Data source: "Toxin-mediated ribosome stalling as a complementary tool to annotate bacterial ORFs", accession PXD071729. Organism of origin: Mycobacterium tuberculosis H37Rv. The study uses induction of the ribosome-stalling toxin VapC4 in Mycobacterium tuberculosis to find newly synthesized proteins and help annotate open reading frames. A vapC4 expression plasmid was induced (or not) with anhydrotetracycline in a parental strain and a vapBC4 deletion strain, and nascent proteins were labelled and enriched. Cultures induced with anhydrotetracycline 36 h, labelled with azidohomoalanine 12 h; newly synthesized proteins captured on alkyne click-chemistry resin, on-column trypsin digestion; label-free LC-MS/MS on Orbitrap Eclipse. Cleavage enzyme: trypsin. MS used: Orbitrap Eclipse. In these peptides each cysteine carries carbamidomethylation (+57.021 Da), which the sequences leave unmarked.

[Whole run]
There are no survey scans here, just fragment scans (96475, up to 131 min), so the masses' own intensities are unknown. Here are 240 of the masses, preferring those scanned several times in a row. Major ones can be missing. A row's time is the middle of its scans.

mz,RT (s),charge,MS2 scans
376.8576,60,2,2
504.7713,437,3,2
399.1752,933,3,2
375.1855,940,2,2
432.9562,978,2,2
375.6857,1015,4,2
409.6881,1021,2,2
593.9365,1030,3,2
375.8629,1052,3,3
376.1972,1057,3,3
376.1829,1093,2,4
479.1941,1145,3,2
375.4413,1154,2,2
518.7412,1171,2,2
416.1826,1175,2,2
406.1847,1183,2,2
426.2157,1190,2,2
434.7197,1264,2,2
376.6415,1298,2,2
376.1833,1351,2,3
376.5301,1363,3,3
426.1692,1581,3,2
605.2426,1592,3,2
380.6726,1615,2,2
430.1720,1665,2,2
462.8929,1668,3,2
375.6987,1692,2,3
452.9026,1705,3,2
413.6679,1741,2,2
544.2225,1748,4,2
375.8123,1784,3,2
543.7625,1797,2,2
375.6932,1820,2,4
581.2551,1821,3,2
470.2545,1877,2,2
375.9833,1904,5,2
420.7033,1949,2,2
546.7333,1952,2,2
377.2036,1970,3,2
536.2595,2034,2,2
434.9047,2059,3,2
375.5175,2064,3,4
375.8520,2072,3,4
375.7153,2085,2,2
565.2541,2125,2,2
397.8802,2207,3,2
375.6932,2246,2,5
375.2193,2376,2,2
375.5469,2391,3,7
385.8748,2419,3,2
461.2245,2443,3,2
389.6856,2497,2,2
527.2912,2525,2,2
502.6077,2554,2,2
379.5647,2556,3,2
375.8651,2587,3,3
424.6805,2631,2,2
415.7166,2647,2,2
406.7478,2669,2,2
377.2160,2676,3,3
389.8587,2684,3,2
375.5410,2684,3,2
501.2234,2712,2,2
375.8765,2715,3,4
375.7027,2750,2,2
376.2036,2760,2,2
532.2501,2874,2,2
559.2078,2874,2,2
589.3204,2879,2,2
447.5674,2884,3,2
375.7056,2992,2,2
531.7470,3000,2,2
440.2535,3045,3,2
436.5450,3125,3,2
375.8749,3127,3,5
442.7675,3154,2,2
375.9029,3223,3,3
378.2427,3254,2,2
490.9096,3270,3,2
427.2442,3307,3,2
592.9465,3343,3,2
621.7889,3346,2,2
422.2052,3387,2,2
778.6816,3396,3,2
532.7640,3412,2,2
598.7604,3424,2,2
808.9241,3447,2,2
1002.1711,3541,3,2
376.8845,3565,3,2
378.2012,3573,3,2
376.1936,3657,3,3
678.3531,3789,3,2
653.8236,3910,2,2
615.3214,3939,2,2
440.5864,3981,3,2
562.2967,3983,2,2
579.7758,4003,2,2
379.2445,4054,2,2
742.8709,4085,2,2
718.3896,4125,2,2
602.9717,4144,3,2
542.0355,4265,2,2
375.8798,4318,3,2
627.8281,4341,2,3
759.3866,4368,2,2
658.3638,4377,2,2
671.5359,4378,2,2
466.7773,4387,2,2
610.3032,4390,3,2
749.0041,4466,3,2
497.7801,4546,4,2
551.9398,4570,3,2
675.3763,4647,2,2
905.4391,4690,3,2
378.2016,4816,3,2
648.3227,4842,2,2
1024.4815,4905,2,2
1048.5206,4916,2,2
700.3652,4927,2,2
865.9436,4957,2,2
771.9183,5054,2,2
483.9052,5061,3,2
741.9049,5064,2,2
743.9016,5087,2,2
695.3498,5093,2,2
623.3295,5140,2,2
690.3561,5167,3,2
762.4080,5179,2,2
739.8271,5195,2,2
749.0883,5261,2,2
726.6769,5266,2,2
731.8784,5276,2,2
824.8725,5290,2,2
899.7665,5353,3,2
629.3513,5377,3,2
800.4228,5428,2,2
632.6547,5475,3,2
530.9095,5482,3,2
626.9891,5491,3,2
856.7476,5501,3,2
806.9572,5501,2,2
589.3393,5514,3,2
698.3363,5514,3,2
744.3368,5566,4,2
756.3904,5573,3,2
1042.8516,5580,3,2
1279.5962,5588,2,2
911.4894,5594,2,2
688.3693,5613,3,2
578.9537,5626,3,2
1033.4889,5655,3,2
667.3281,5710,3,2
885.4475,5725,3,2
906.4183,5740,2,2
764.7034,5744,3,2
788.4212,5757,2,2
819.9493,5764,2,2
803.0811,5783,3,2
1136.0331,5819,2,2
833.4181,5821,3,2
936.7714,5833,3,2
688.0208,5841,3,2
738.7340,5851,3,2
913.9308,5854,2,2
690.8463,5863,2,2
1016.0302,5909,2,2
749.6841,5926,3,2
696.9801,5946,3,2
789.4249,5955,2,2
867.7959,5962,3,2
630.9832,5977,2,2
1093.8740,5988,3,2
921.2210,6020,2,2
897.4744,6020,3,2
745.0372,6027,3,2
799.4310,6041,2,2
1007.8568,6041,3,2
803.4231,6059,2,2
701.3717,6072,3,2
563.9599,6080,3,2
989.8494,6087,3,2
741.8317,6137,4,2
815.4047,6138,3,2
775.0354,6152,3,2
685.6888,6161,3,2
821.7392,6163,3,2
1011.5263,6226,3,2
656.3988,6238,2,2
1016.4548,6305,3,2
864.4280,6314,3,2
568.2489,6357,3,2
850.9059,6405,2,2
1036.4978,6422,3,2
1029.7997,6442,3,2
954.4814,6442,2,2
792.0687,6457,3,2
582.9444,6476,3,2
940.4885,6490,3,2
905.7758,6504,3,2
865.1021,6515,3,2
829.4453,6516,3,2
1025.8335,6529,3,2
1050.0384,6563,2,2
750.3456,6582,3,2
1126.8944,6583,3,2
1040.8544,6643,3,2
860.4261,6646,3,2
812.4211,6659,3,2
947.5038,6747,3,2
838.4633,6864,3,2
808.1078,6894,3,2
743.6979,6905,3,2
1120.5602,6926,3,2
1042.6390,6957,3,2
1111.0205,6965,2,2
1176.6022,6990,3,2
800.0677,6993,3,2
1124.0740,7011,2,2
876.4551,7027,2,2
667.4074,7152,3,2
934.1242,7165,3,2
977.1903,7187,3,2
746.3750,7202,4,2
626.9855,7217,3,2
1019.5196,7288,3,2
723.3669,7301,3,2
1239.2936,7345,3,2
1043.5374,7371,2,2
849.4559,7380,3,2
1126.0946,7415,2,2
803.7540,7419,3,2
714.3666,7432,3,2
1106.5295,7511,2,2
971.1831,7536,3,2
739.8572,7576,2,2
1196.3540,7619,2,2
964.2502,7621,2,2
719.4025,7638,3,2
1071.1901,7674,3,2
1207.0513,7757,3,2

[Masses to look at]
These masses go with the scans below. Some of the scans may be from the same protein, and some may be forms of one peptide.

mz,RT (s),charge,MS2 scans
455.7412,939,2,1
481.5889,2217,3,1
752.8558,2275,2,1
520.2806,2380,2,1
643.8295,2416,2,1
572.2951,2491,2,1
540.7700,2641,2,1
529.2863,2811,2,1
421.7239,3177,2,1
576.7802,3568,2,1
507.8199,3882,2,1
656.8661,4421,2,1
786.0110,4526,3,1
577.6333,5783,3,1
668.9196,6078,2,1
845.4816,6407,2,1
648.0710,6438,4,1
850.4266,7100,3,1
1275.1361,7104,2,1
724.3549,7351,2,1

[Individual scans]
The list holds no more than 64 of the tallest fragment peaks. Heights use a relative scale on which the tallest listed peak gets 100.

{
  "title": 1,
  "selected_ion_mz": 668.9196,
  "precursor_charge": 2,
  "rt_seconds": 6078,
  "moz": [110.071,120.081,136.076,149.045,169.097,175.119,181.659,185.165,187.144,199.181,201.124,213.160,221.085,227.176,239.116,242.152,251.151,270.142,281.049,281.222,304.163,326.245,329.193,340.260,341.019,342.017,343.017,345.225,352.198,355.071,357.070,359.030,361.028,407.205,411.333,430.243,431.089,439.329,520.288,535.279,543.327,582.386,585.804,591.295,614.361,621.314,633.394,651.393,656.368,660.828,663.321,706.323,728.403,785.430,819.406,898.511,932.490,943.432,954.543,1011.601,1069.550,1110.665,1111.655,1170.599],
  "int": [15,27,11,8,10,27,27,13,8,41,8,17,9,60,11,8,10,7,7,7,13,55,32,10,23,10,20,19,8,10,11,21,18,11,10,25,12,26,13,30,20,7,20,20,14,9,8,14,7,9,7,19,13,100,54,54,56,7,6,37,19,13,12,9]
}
Peak identities: 175.12 -> y1, 185.17 -> LV-CO internal, 199.18 -> a2, 213.16 -> LV internal, 227.18 -> b2, 326.25 -> b3, 329.19 -> y3, 411.33 -> a4, 430.24 -> y4, 439.33 -> b4, 543.33 -> y5, 614.36 -> y6, 728.40 -> y7, 785.43 -> y8, 898.51 -> y9, 1011.60 -> y10, 1110.67 -> y11
Proposed peptide: LLVLLGNALTPGR - 0.99
Source protein: UPF0053 protein Rv2366c (Rv2366c, P9WFP1)

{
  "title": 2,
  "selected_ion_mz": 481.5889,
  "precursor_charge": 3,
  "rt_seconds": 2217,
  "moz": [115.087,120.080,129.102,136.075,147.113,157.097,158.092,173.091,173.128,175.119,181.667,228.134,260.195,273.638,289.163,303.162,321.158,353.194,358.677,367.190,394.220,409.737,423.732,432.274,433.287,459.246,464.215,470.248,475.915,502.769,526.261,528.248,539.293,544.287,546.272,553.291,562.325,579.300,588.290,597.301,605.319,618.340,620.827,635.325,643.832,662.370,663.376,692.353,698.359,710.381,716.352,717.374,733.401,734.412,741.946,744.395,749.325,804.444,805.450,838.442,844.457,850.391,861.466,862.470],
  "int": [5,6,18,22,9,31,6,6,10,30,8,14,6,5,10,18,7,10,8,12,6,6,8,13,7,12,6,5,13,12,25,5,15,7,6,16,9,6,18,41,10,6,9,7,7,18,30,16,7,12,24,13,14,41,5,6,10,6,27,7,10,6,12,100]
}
Peak identities: 136.08 -> immonium Y, 158.09 -> y1-NH3, 175.12 -> y1, 303.16 -> b4 2+, 321.16 -> y2-NH3, 358.68 -> b5-NH3 2+, 367.19 -> b5 2+, 423.73 -> b6 2+, 459.25 -> b7 2+, 475.92 -> parent-NH3 3+, 502.77 -> b8 2+, 526.26 -> y4, 544.29 -> b9-H2O 2+, 553.29 -> b9 2+, 588.29 -> b4-NH3, 597.30 -> y5, 605.32 -> b4, 643.83 -> y10 2+, 710.38 -> y6, 716.35 -> b5-NH3, 838.44 -> y7
Proposed peptide: RRYEQIASTYR - 0.99
Source protein: Uncharacterized protein (Rv2342, P95238)
Likely co-fragmented peptide: VGAATETALK/2 at m/z 480.77, with 147.11 -> y1, 157.10 -> b2, 228.13 -> b3, 260.20 -> y2, 662.37 -> y6, 804.44 -> y8, 861.47 -> y9

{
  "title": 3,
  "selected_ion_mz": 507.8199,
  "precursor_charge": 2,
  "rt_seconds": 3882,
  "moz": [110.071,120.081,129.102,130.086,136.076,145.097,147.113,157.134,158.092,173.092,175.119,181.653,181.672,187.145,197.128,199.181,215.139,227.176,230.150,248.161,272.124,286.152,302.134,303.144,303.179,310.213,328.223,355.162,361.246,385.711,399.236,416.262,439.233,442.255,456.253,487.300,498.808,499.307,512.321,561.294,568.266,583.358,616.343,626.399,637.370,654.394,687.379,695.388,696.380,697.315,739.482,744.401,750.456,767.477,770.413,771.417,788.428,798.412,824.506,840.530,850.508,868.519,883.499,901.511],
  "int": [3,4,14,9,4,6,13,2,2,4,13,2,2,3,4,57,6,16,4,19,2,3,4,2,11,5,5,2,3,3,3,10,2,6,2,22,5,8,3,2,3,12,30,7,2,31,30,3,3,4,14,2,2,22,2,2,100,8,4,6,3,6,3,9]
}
Peak identities: 129.10 -> y1-H2O, 130.09 -> y1-NH3, 147.11 -> y1, 230.15 -> y2-H2O, 248.16 -> y2, 286.15 -> b2, 361.25 -> y3, 399.24 -> b3, 499.31 -> parent-NH3 2+, 512.32 -> b4, 583.36 -> b5, 626.40 -> a6, 637.37 -> b6-NH3, 654.39 -> b6, 739.48 -> a7, 750.46 -> b7-NH3, 767.48 -> b7
Proposed peptide: RELLAALTK - 0.99
Source protein: Probable transcriptional regulatory protein (Rv1404, P71672)
Likely co-fragmented peptide: LLTAEALGAR/2 at m/z 507.80, with 175.12 -> y1, 227.18 -> b2, 303.18 -> y3, 328.22 -> b3, 416.26 -> y4, 487.30 -> y5, 616.34 -> y6, 687.38 -> y7, 788.43 -> y8, 901.51 -> y9

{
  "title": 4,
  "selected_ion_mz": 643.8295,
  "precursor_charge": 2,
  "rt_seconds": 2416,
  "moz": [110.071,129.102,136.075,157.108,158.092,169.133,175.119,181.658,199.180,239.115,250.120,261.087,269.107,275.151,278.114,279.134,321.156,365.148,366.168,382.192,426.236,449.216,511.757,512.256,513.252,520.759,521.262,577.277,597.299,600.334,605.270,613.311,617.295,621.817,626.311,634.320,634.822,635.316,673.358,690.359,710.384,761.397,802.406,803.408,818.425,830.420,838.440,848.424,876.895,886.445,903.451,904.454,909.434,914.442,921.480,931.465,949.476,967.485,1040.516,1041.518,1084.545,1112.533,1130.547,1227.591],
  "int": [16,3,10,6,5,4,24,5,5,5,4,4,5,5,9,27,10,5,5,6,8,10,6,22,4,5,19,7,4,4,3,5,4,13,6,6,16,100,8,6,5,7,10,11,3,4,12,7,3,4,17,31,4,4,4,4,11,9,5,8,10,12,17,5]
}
Relative to scan 2, the neutral mass is about 156.10 Da lighter. The peaks in common include scan 2's y1, y5, y6 and y7. Shifted by that mass: that scan's b4 to 449.22 (b3 here).
Peak identities: 136.08 -> immonium Y, 157.11 -> y1-H2O, 158.09 -> y1-NH3, 175.12 -> y1, 321.16 -> y2-NH3, 449.22 -> b3, 577.28 -> b4, 597.30 -> y5, 634.82 -> parent-H2O 2+, 635.32 -> parent-NH3 2+, 690.36 -> b5, 710.38 -> y6, 761.40 -> b6, 830.42 -> b7-H2O, 838.44 -> y7, 848.42 -> b7, 921.48 -> a8, 931.47 -> b8-H2O, 949.48 -> b8, 967.49 -> y8, 1084.55 -> a9, 1112.53 -> b9, 1130.55 -> y9
Proposed peptide: RYEQIASTYR - 0.99
Source protein: Uncharacterized protein (Rv2342, P95238)
Likely co-fragmented peptide: LMHTEGEIAGAR/2 at m/z 642.82, with 382.19 -> b3, 802.41 -> y8, 903.45 -> y9, 1040.52 -> y10

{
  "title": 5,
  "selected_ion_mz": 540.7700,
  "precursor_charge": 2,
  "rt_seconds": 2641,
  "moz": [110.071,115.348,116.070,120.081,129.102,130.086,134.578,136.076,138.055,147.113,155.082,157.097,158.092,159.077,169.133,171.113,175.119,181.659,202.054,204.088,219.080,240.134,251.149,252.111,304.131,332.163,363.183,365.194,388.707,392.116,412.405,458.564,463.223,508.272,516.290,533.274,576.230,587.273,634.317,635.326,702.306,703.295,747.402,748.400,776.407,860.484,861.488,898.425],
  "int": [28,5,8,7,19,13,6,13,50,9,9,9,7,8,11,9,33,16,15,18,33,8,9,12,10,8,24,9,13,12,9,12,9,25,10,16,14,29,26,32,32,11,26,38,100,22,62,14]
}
Peak identities: none made
Proposed peptide: no peptide assigned

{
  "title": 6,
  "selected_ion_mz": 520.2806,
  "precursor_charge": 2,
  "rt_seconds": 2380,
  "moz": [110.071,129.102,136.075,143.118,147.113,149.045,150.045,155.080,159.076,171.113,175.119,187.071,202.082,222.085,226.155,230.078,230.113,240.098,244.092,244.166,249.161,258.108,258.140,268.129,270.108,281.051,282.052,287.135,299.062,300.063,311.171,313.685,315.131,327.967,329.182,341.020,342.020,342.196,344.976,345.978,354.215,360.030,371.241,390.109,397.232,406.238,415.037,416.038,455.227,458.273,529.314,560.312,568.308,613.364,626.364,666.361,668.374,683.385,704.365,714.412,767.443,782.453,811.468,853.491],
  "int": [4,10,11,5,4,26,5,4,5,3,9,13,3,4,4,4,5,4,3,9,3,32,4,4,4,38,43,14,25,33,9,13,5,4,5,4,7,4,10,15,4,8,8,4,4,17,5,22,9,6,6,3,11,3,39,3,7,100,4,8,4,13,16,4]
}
Peak identities: 159.08 -> a2, 175.12 -> y1, 187.07 -> b2, 230.11 -> a3, 240.10 -> b3-H2O, 258.11 -> b3, 313.69 -> y6 2+, 342.20 -> y7 2+, 354.22 -> y3-NH3, 371.24 -> y3, 458.27 -> y4, 529.31 -> y5, 626.36 -> y6, 666.36 -> y7-NH3, 683.39 -> y7, 782.45 -> y8, 853.49 -> y9
Proposed peptide: ADAVGPASPVR - 0.99
Source protein: Probable conserved lipoprotein LpqF (lpqF, O06155)

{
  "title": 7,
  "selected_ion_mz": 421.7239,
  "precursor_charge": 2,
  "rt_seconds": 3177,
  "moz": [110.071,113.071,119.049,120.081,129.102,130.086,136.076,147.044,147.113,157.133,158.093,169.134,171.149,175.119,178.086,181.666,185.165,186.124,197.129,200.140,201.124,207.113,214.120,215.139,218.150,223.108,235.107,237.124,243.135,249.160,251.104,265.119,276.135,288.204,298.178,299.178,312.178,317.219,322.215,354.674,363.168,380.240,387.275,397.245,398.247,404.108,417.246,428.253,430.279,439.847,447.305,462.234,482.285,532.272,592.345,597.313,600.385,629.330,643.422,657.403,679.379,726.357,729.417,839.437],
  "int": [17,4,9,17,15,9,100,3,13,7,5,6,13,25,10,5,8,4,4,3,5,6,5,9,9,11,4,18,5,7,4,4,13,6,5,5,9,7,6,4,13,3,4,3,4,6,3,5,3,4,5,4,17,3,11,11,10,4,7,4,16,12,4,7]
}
Peak identities: 120.08 -> immonium F, 129.10 -> y1-H2O, 130.09 -> y1-NH3, 136.08 -> immonium Y, 147.11 -> y1, 200.14 -> y2-H2O, 201.12 -> y2-NH3, 218.15 -> y2, 223.11 -> a2, 251.10 -> b2, 317.22 -> y3, 363.17 -> SFQ internal, 428.25 -> y4-NH3, 462.23 -> SFQV internal, 592.35 -> y5, 679.38 -> y6
Proposed peptide: YSFQVAK - 0.99
Source protein: Probable conserved lipoprotein LpqF (lpqF, O06155)
Likely co-fragmented peptide: GTTYLEDGLHR/3 at m/z 421.21, with 175.12 -> y1, 312.18 -> y2, 482.29 -> y4, 597.31 -> y5, 726.36 -> y6, 839.44 -> y7

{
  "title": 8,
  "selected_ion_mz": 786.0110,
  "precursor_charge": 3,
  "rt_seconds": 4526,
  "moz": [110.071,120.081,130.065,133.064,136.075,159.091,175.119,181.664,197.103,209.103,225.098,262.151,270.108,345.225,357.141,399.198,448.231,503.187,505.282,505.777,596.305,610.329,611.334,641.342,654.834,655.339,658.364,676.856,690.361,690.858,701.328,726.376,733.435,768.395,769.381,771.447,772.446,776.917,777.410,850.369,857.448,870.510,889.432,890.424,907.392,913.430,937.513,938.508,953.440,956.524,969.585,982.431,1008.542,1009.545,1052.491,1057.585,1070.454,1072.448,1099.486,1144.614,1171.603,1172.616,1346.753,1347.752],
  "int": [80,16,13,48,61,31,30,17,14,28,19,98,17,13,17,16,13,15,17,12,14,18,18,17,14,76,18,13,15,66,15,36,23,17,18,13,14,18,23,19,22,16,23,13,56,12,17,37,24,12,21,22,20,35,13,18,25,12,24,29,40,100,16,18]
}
Peak identities: 110.07 -> immonium H, 136.08 -> immonium Y, 159.09 -> immonium W, 175.12 -> y1, 209.10 -> b2, 448.23 -> y3, 850.37 -> y7, 907.39 -> y8, 1070.45 -> y9, 1099.49 -> b11
Proposed peptide: AHTPASNYGAEWYGSAEDICR isolated at M+1 - 0.90
Source protein: Probable conserved lipoprotein LpqF (lpqF, O06155)

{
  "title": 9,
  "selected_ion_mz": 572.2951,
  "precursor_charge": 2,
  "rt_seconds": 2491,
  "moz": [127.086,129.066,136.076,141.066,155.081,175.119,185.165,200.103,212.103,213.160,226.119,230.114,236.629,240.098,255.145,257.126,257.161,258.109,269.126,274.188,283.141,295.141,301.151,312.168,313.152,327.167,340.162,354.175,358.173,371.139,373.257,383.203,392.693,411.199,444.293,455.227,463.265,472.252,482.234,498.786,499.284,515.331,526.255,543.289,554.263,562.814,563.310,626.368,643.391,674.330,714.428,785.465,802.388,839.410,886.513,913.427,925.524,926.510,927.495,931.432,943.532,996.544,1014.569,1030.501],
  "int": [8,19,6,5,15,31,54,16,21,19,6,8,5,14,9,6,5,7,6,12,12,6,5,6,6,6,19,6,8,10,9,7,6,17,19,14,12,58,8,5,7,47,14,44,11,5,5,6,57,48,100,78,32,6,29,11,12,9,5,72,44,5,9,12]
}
Peak identities: 175.12 -> y1, 185.17 -> a2, 213.16 -> b2, 358.17 -> y3-NH3, 392.69 -> y7-H2O 2+, 455.23 -> y4-NH3, 472.25 -> y4, 543.29 -> y5, 674.33 -> y6, 802.39 -> y7, 913.43 -> y8-H2O, 931.43 -> y8, 1030.50 -> y9
Proposed peptide: IVEQMAPAER - 0.99
Source protein: Probable transcriptional regulatory protein (Rv1404, P71672)
Likely co-fragmented peptide: GAAGTAAQAAVVR/2 at m/z 571.82, with 129.07 -> b2, 200.10 -> b3, 257.13 -> b4, 274.19 -> y2, 373.26 -> y3, 444.29 -> y4, 515.33 -> y5, 643.39 -> y6, 714.43 -> y7, 785.47 -> y8, 886.51 -> y9, 943.53 -> y10, 1014.57 -> y11

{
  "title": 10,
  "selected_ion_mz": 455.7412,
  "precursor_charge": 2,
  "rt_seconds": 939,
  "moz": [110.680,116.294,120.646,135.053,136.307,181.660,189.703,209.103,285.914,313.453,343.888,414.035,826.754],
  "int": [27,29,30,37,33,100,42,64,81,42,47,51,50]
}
Peak identities: none made
Proposed peptide: no peptide assigned

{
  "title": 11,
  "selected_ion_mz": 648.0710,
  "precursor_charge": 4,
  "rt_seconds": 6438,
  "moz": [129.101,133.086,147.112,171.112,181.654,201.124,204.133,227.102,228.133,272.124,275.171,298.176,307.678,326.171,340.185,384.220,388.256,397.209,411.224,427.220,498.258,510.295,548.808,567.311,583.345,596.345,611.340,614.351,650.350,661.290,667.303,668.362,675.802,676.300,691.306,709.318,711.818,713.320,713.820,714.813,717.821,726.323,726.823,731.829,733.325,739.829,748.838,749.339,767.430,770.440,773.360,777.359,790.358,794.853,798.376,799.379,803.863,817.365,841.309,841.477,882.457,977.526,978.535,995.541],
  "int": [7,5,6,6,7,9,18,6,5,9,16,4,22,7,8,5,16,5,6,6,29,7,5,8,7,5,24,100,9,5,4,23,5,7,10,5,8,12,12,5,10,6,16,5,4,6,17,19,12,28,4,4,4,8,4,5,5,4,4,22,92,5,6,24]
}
Peak identities: none made
Proposed peptide: unknown

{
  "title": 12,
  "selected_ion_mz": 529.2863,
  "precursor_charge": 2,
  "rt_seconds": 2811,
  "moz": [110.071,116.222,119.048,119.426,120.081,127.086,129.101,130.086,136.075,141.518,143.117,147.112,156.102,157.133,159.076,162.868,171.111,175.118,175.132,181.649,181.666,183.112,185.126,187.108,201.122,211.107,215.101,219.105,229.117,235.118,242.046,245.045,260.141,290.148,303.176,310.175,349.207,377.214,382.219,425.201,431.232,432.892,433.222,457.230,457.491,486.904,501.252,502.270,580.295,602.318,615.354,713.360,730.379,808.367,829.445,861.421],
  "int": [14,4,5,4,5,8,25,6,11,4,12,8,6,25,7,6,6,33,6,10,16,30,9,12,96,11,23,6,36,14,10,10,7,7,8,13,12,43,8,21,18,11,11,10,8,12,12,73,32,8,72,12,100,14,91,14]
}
Peak identities: 157.13 -> LA-CO internal, 175.12 -> y1, 185.13 -> LA internal, 187.11 -> VD-CO internal, 201.12 -> a2, 211.11 -> b2-H2O, 215.10 -> VD internal, 229.12 -> b2, 303.18 -> y2, 310.18 -> b3-H2O, 425.20 -> b4-H2O, 431.23 -> y3, 502.27 -> y4, 615.35 -> y5, 713.36 -> y6-NH3, 730.38 -> y6, 829.45 -> y7
Proposed peptide: EVVDLAQQR - 0.99
Source protein: UPF0053 protein Rv2366c (Rv2366c, P9WFP1)

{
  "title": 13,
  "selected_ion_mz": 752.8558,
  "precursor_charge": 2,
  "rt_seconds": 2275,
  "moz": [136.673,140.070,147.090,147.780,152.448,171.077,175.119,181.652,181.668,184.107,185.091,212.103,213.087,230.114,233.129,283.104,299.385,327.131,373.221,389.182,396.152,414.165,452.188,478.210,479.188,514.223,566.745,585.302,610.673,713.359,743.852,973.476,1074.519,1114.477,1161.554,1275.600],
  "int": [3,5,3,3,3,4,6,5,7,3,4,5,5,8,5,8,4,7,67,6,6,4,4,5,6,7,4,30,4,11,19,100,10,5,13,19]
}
Peak identities: 175.12 -> y1, 212.10 -> b2-H2O, 213.09 -> b2-NH3, 230.11 -> b2, 327.13 -> b3-NH3, 373.22 -> y3, 389.18 -> PYQ internal, 414.17 -> b4-NH3, 514.22 -> b5-H2O, 585.30 -> y5, 713.36 -> y6, 743.85 -> parent-H2O 2+, 973.48 -> y8, 1074.52 -> y9, 1114.48 -> b10-H2O, 1161.55 -> y10, 1275.60 -> y11
Proposed peptide: QTNSTPYQPDPTR - 0.99
Source protein: Probable conserved lipoprotein LpqF (lpqF, O06155)

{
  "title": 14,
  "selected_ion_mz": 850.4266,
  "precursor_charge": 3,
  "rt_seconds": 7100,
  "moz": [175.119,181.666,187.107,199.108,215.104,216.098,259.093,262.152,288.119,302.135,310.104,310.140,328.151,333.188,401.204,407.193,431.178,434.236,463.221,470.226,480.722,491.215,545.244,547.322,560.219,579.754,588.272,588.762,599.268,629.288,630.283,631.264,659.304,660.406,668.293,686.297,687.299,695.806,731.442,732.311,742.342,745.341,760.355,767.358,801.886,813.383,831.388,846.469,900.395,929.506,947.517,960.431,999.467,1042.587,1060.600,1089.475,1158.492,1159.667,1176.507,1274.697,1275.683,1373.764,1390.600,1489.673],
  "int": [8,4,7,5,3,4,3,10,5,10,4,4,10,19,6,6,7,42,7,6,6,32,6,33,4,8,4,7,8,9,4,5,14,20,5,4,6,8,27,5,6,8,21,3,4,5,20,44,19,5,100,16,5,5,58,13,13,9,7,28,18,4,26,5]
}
Peak identities: 175.12 -> y1, 187.11 -> SV internal, 199.11 -> b2, 215.10 -> VD internal, 259.09 -> EE internal, 262.15 -> y2, 288.12 -> TDA internal, 302.14 -> TAE internal, 310.14 -> b3-H2O, 328.15 -> b3, 333.19 -> y3, 401.20 -> SVDV internal, 431.18 -> TAEE internal, 434.24 -> y4, 463.22 -> a4, 470.23 -> PATAE internal, 491.22 -> b4, 547.32 -> y5, 588.27 -> b5, 599.27 -> PATAEE internal, 659.30 -> b6, 660.41 -> y6, 731.44 -> y7, 742.34 -> b7-H2O, 760.36 -> b7, 813.38 -> b8-H2O, 831.39 -> b8, 846.47 -> y8, 929.51 -> y9-H2O, 947.52 -> y9, 960.43 -> b9, 1042.59 -> y10-H2O, 1060.60 -> y10, 1089.48 -> b10, 1158.49 -> b11-H2O, 1159.67 -> y11, 1176.51 -> b11, 1274.70 -> y12, 1373.76 -> y13, 1390.60 -> b13, 1489.67 -> b14
Proposed peptide: PTEYPATAEESVDVITDALLTASR - 0.99
Source protein: Probable transcriptional regulatory protein (Rv1404, P71672)

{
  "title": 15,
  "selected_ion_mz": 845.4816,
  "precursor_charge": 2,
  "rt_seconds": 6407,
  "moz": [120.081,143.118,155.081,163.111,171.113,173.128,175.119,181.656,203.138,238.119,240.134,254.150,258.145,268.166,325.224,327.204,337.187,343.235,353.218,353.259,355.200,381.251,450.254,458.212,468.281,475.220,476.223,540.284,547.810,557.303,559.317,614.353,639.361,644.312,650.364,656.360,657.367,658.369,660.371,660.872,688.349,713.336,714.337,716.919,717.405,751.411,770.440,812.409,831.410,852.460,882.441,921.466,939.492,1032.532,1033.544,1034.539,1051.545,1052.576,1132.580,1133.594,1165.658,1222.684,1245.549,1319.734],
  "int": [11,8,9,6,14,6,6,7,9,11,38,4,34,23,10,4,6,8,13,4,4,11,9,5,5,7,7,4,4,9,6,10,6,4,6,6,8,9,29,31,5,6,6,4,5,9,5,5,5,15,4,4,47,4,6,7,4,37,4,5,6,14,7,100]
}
Peak identities: 120.08 -> immonium F, 143.12 -> a2, 155.08 -> PG internal, 171.11 -> b2, 175.12 -> y1, 240.13 -> b3-H2O, 258.15 -> b3, 268.17 -> LPG internal, 353.22 -> b4-H2O, 355.20 -> SLPG internal, 381.25 -> LPGL internal, 468.28 -> b5, 650.36 -> y6, 660.37 -> y13 2+, 660.87 -> y13 2+ 13C, 716.92 -> y14 2+, 751.41 -> y7, 852.46 -> y8, 939.49 -> y9, 1052.58 -> y10, 1165.66 -> y11, 1222.68 -> y12, 1319.73 -> y13
Proposed peptide: VASLPGLLSTTTVFGAR - 0.99
Source protein: Peptidase (Rv3847, P96230)

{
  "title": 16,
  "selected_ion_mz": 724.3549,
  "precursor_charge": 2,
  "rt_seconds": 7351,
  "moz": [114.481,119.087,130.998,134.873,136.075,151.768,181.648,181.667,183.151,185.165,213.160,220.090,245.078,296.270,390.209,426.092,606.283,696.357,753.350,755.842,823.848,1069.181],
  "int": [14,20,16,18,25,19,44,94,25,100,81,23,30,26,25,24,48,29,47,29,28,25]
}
Peak identities: none made
Proposed peptide: none found

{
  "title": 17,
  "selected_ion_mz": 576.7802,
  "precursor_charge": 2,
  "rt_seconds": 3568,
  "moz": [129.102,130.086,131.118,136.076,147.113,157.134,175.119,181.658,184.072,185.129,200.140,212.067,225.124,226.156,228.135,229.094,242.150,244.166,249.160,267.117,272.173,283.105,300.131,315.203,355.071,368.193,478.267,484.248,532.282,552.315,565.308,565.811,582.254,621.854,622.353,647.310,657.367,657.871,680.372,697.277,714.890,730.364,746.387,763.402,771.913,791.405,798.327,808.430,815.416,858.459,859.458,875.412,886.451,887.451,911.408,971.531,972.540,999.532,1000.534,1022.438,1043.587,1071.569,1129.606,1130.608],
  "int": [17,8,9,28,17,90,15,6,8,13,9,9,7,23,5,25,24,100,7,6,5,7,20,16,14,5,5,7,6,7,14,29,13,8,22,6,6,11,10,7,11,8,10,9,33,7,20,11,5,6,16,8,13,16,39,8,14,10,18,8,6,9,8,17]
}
Peak identities: 136.08 -> immonium Y, 175.12 -> y1, 225.12 -> b2-NH3, 242.15 -> b2, 582.25 -> y4, 697.28 -> y5, 798.33 -> y6, 911.41 -> y7, 1022.44 -> y8-NH3
Proposed peptide: LQLTDYEDR - 0.99
Source protein: Uncharacterized protein Rv0966c (Rv0966c, P9WKM1) (or a close relative)
Likely co-fragmented peptide: AINNALGGNRPAVYAPK/3 at m/z 575.98, with 147.11 -> y1, 185.13 -> b2, 244.17 -> y2, 315.20 -> y3, 478.27 -> y4, 484.25 -> b5, 1129.61 -> y11

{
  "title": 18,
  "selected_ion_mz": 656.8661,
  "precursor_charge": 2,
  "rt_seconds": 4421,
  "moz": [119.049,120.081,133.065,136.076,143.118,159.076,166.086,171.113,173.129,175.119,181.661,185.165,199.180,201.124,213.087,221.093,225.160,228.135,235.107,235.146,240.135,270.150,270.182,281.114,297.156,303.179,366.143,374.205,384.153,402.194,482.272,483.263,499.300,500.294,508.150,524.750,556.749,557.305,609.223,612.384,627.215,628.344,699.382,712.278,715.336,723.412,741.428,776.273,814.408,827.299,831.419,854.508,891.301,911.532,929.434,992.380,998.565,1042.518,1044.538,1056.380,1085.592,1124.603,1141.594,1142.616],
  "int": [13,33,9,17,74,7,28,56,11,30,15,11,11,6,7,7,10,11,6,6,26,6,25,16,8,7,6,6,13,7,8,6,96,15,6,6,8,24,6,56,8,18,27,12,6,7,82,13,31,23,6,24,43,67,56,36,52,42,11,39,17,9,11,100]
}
Peak identities: 143.12 -> a2, 171.11 -> b2, 175.12 -> y1, 228.14 -> b3, 297.16 -> b4-H2O, 303.18 -> y3, 374.21 -> a5, 402.19 -> b5, 482.27 -> y5-NH3, 499.30 -> y5, 612.38 -> y6, 723.41 -> y7-H2O, 741.43 -> y7, 854.51 -> y8, 911.53 -> y9, 998.57 -> y10, 1085.59 -> y11, 1124.60 -> y12-H2O, 1142.62 -> y12
Proposed peptide: AVGSSGLELPVGAR - 0.99
Source protein: Probable conserved lipoprotein LpqF (lpqF, O06155)
Likely co-fragmented peptide: VAVLDDAAGPLDR/2 at m/z 656.35, with 270.18 -> b3, 557.31 -> y5, 628.34 -> y6, 699.38 -> y7, 814.41 -> y8, 929.43 -> y9, 1042.52 -> y10, 1141.59 -> y11

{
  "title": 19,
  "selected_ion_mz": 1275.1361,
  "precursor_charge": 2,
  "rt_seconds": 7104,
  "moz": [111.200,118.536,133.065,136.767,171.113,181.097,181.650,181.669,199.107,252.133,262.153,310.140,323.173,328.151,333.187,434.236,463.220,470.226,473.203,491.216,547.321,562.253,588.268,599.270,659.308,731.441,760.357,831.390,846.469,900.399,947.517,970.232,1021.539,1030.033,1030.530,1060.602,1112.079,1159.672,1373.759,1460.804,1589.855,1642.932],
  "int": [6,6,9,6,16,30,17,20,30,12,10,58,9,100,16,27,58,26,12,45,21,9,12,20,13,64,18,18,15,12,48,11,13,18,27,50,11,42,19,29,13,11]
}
The same neutral mass as scan 14, at another charge and at about the same time. Shared peaks include scan 14's y4, y5, y7, y8, y9, y10, y11 and y13.
Peak identities: 171.11 -> a2, 181.10 -> b2-H2O, 199.11 -> b2, 262.15 -> y2, 310.14 -> b3-H2O, 328.15 -> b3, 333.19 -> y3, 434.24 -> y4, 463.22 -> a4, 470.23 -> PATAE internal, 473.20 -> b4-H2O, 491.22 -> b4, 547.32 -> y5, 588.27 -> b5, 599.27 -> PATAEE internal, 659.31 -> b6, 731.44 -> y7, 760.36 -> b7, 831.39 -> b8, 846.47 -> y8, 947.52 -> y9, 1030.03 -> y20 2+, 1030.53 -> y20 2+ 13C, 1060.60 -> y10, 1159.67 -> y11, 1373.76 -> y13, 1460.80 -> y14, 1589.86 -> y15
Proposed peptide: PTEYPATAEESVDVITDALLTASR - 0.99
Source protein: Probable transcriptional regulatory protein (Rv1404, P71672)

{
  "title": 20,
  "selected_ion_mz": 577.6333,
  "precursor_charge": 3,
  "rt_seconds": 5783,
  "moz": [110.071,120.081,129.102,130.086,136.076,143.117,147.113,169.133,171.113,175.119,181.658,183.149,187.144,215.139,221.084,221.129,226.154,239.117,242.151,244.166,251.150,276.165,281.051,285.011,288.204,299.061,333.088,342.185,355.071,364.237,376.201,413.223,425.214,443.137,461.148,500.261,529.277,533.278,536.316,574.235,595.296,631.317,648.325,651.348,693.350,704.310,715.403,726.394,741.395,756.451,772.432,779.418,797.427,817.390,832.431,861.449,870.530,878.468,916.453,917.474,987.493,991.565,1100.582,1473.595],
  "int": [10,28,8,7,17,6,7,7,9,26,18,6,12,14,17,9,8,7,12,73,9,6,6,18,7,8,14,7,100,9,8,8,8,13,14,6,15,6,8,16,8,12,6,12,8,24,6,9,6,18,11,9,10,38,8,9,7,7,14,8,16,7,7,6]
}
Peak identities: 129.10 -> y1-H2O, 130.09 -> y1-NH3, 147.11 -> y1, 187.14 -> a2, 215.14 -> b2, 226.15 -> y2-H2O, 244.17 -> y2, 333.09 -> CGD internal, 342.19 -> PML internal, 413.22 -> PMLA internal, 461.15 -> QCGD internal, 631.32 -> b6, 704.31 -> y6, 726.39 -> b7-H2O, 797.43 -> b8-H2O, 817.39 -> y7, 916.45 -> y8, 987.49 -> y9, 1100.58 -> y10
Proposed peptide: LTTSPMLAVLQCGDPK - 0.99
Source protein: Probable peptidyl-prolyl cis-trans isomerase B (ppiB, P9WHW1)

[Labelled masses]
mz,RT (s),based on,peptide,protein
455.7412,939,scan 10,unlabelled,-
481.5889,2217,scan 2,RRYEQIASTYR,Uncharacterized protein (P95238)
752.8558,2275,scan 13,QTNSTPYQPDPTR,lpqF
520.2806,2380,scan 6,ADAVGPASPVR,lpqF
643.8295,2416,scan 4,RYEQIASTYR,Uncharacterized protein (P95238)
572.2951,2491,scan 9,IVEQMAPAER,Probable transcriptional regulatory protein (P71672)
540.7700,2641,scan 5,unlabelled,-
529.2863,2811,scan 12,EVVDLAQQR,Rv2366c
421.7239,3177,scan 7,YSFQVAK,lpqF
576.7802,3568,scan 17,LQLTDYEDR,Rv0966c (or a close relative)
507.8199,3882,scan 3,RELLAALTK,Probable transcriptional regulatory protein (P71672)
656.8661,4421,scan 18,AVGSSGLELPVGAR,lpqF
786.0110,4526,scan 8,AHTPASNYGAEWYGSAEDICR isolated at M+1,lpqF
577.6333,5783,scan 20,LTTSPMLAVLQCGDPK,ppiB
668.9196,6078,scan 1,LLVLLGNALTPGR,Rv2366c
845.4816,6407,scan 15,VASLPGLLSTTTVFGAR,Peptidase (P96230)
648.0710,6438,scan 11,unlabelled,-
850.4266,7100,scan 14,PTEYPATAEESVDVITDALLTASR,Probable transcriptional regulatory protein (P71672)
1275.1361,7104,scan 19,PTEYPATAEESVDVITDALLTASR,Probable transcriptional regulatory protein (P71672)
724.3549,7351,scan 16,unlabelled,-

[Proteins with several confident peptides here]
- Scans 1 and 12: 2 peptides of UPF0053 protein Rv2366c (Rv2366c, P9WFP1). These scans cover residues 143-155 and 170-178 of its 435 residues.
- Scans 2 and 4: 2 peptides of Uncharacterized protein (Rv2342, P95238). These scans cover residues 21-31 of its 85 residues.
- Scans 3, 9, 14 and 19: 3 peptides of Probable transcriptional regulatory protein (Rv1404, P71672). These scans cover residues 3-26, 99-107 and 127-136 of its 160 residues.
- Scans 6, 7, 8, 13 and 18: 5 peptides of Probable conserved lipoprotein LpqF (lpqF, O06155). These scans cover residues 167-173, 228-241, 324-357 and 364-374 of its 452 residues.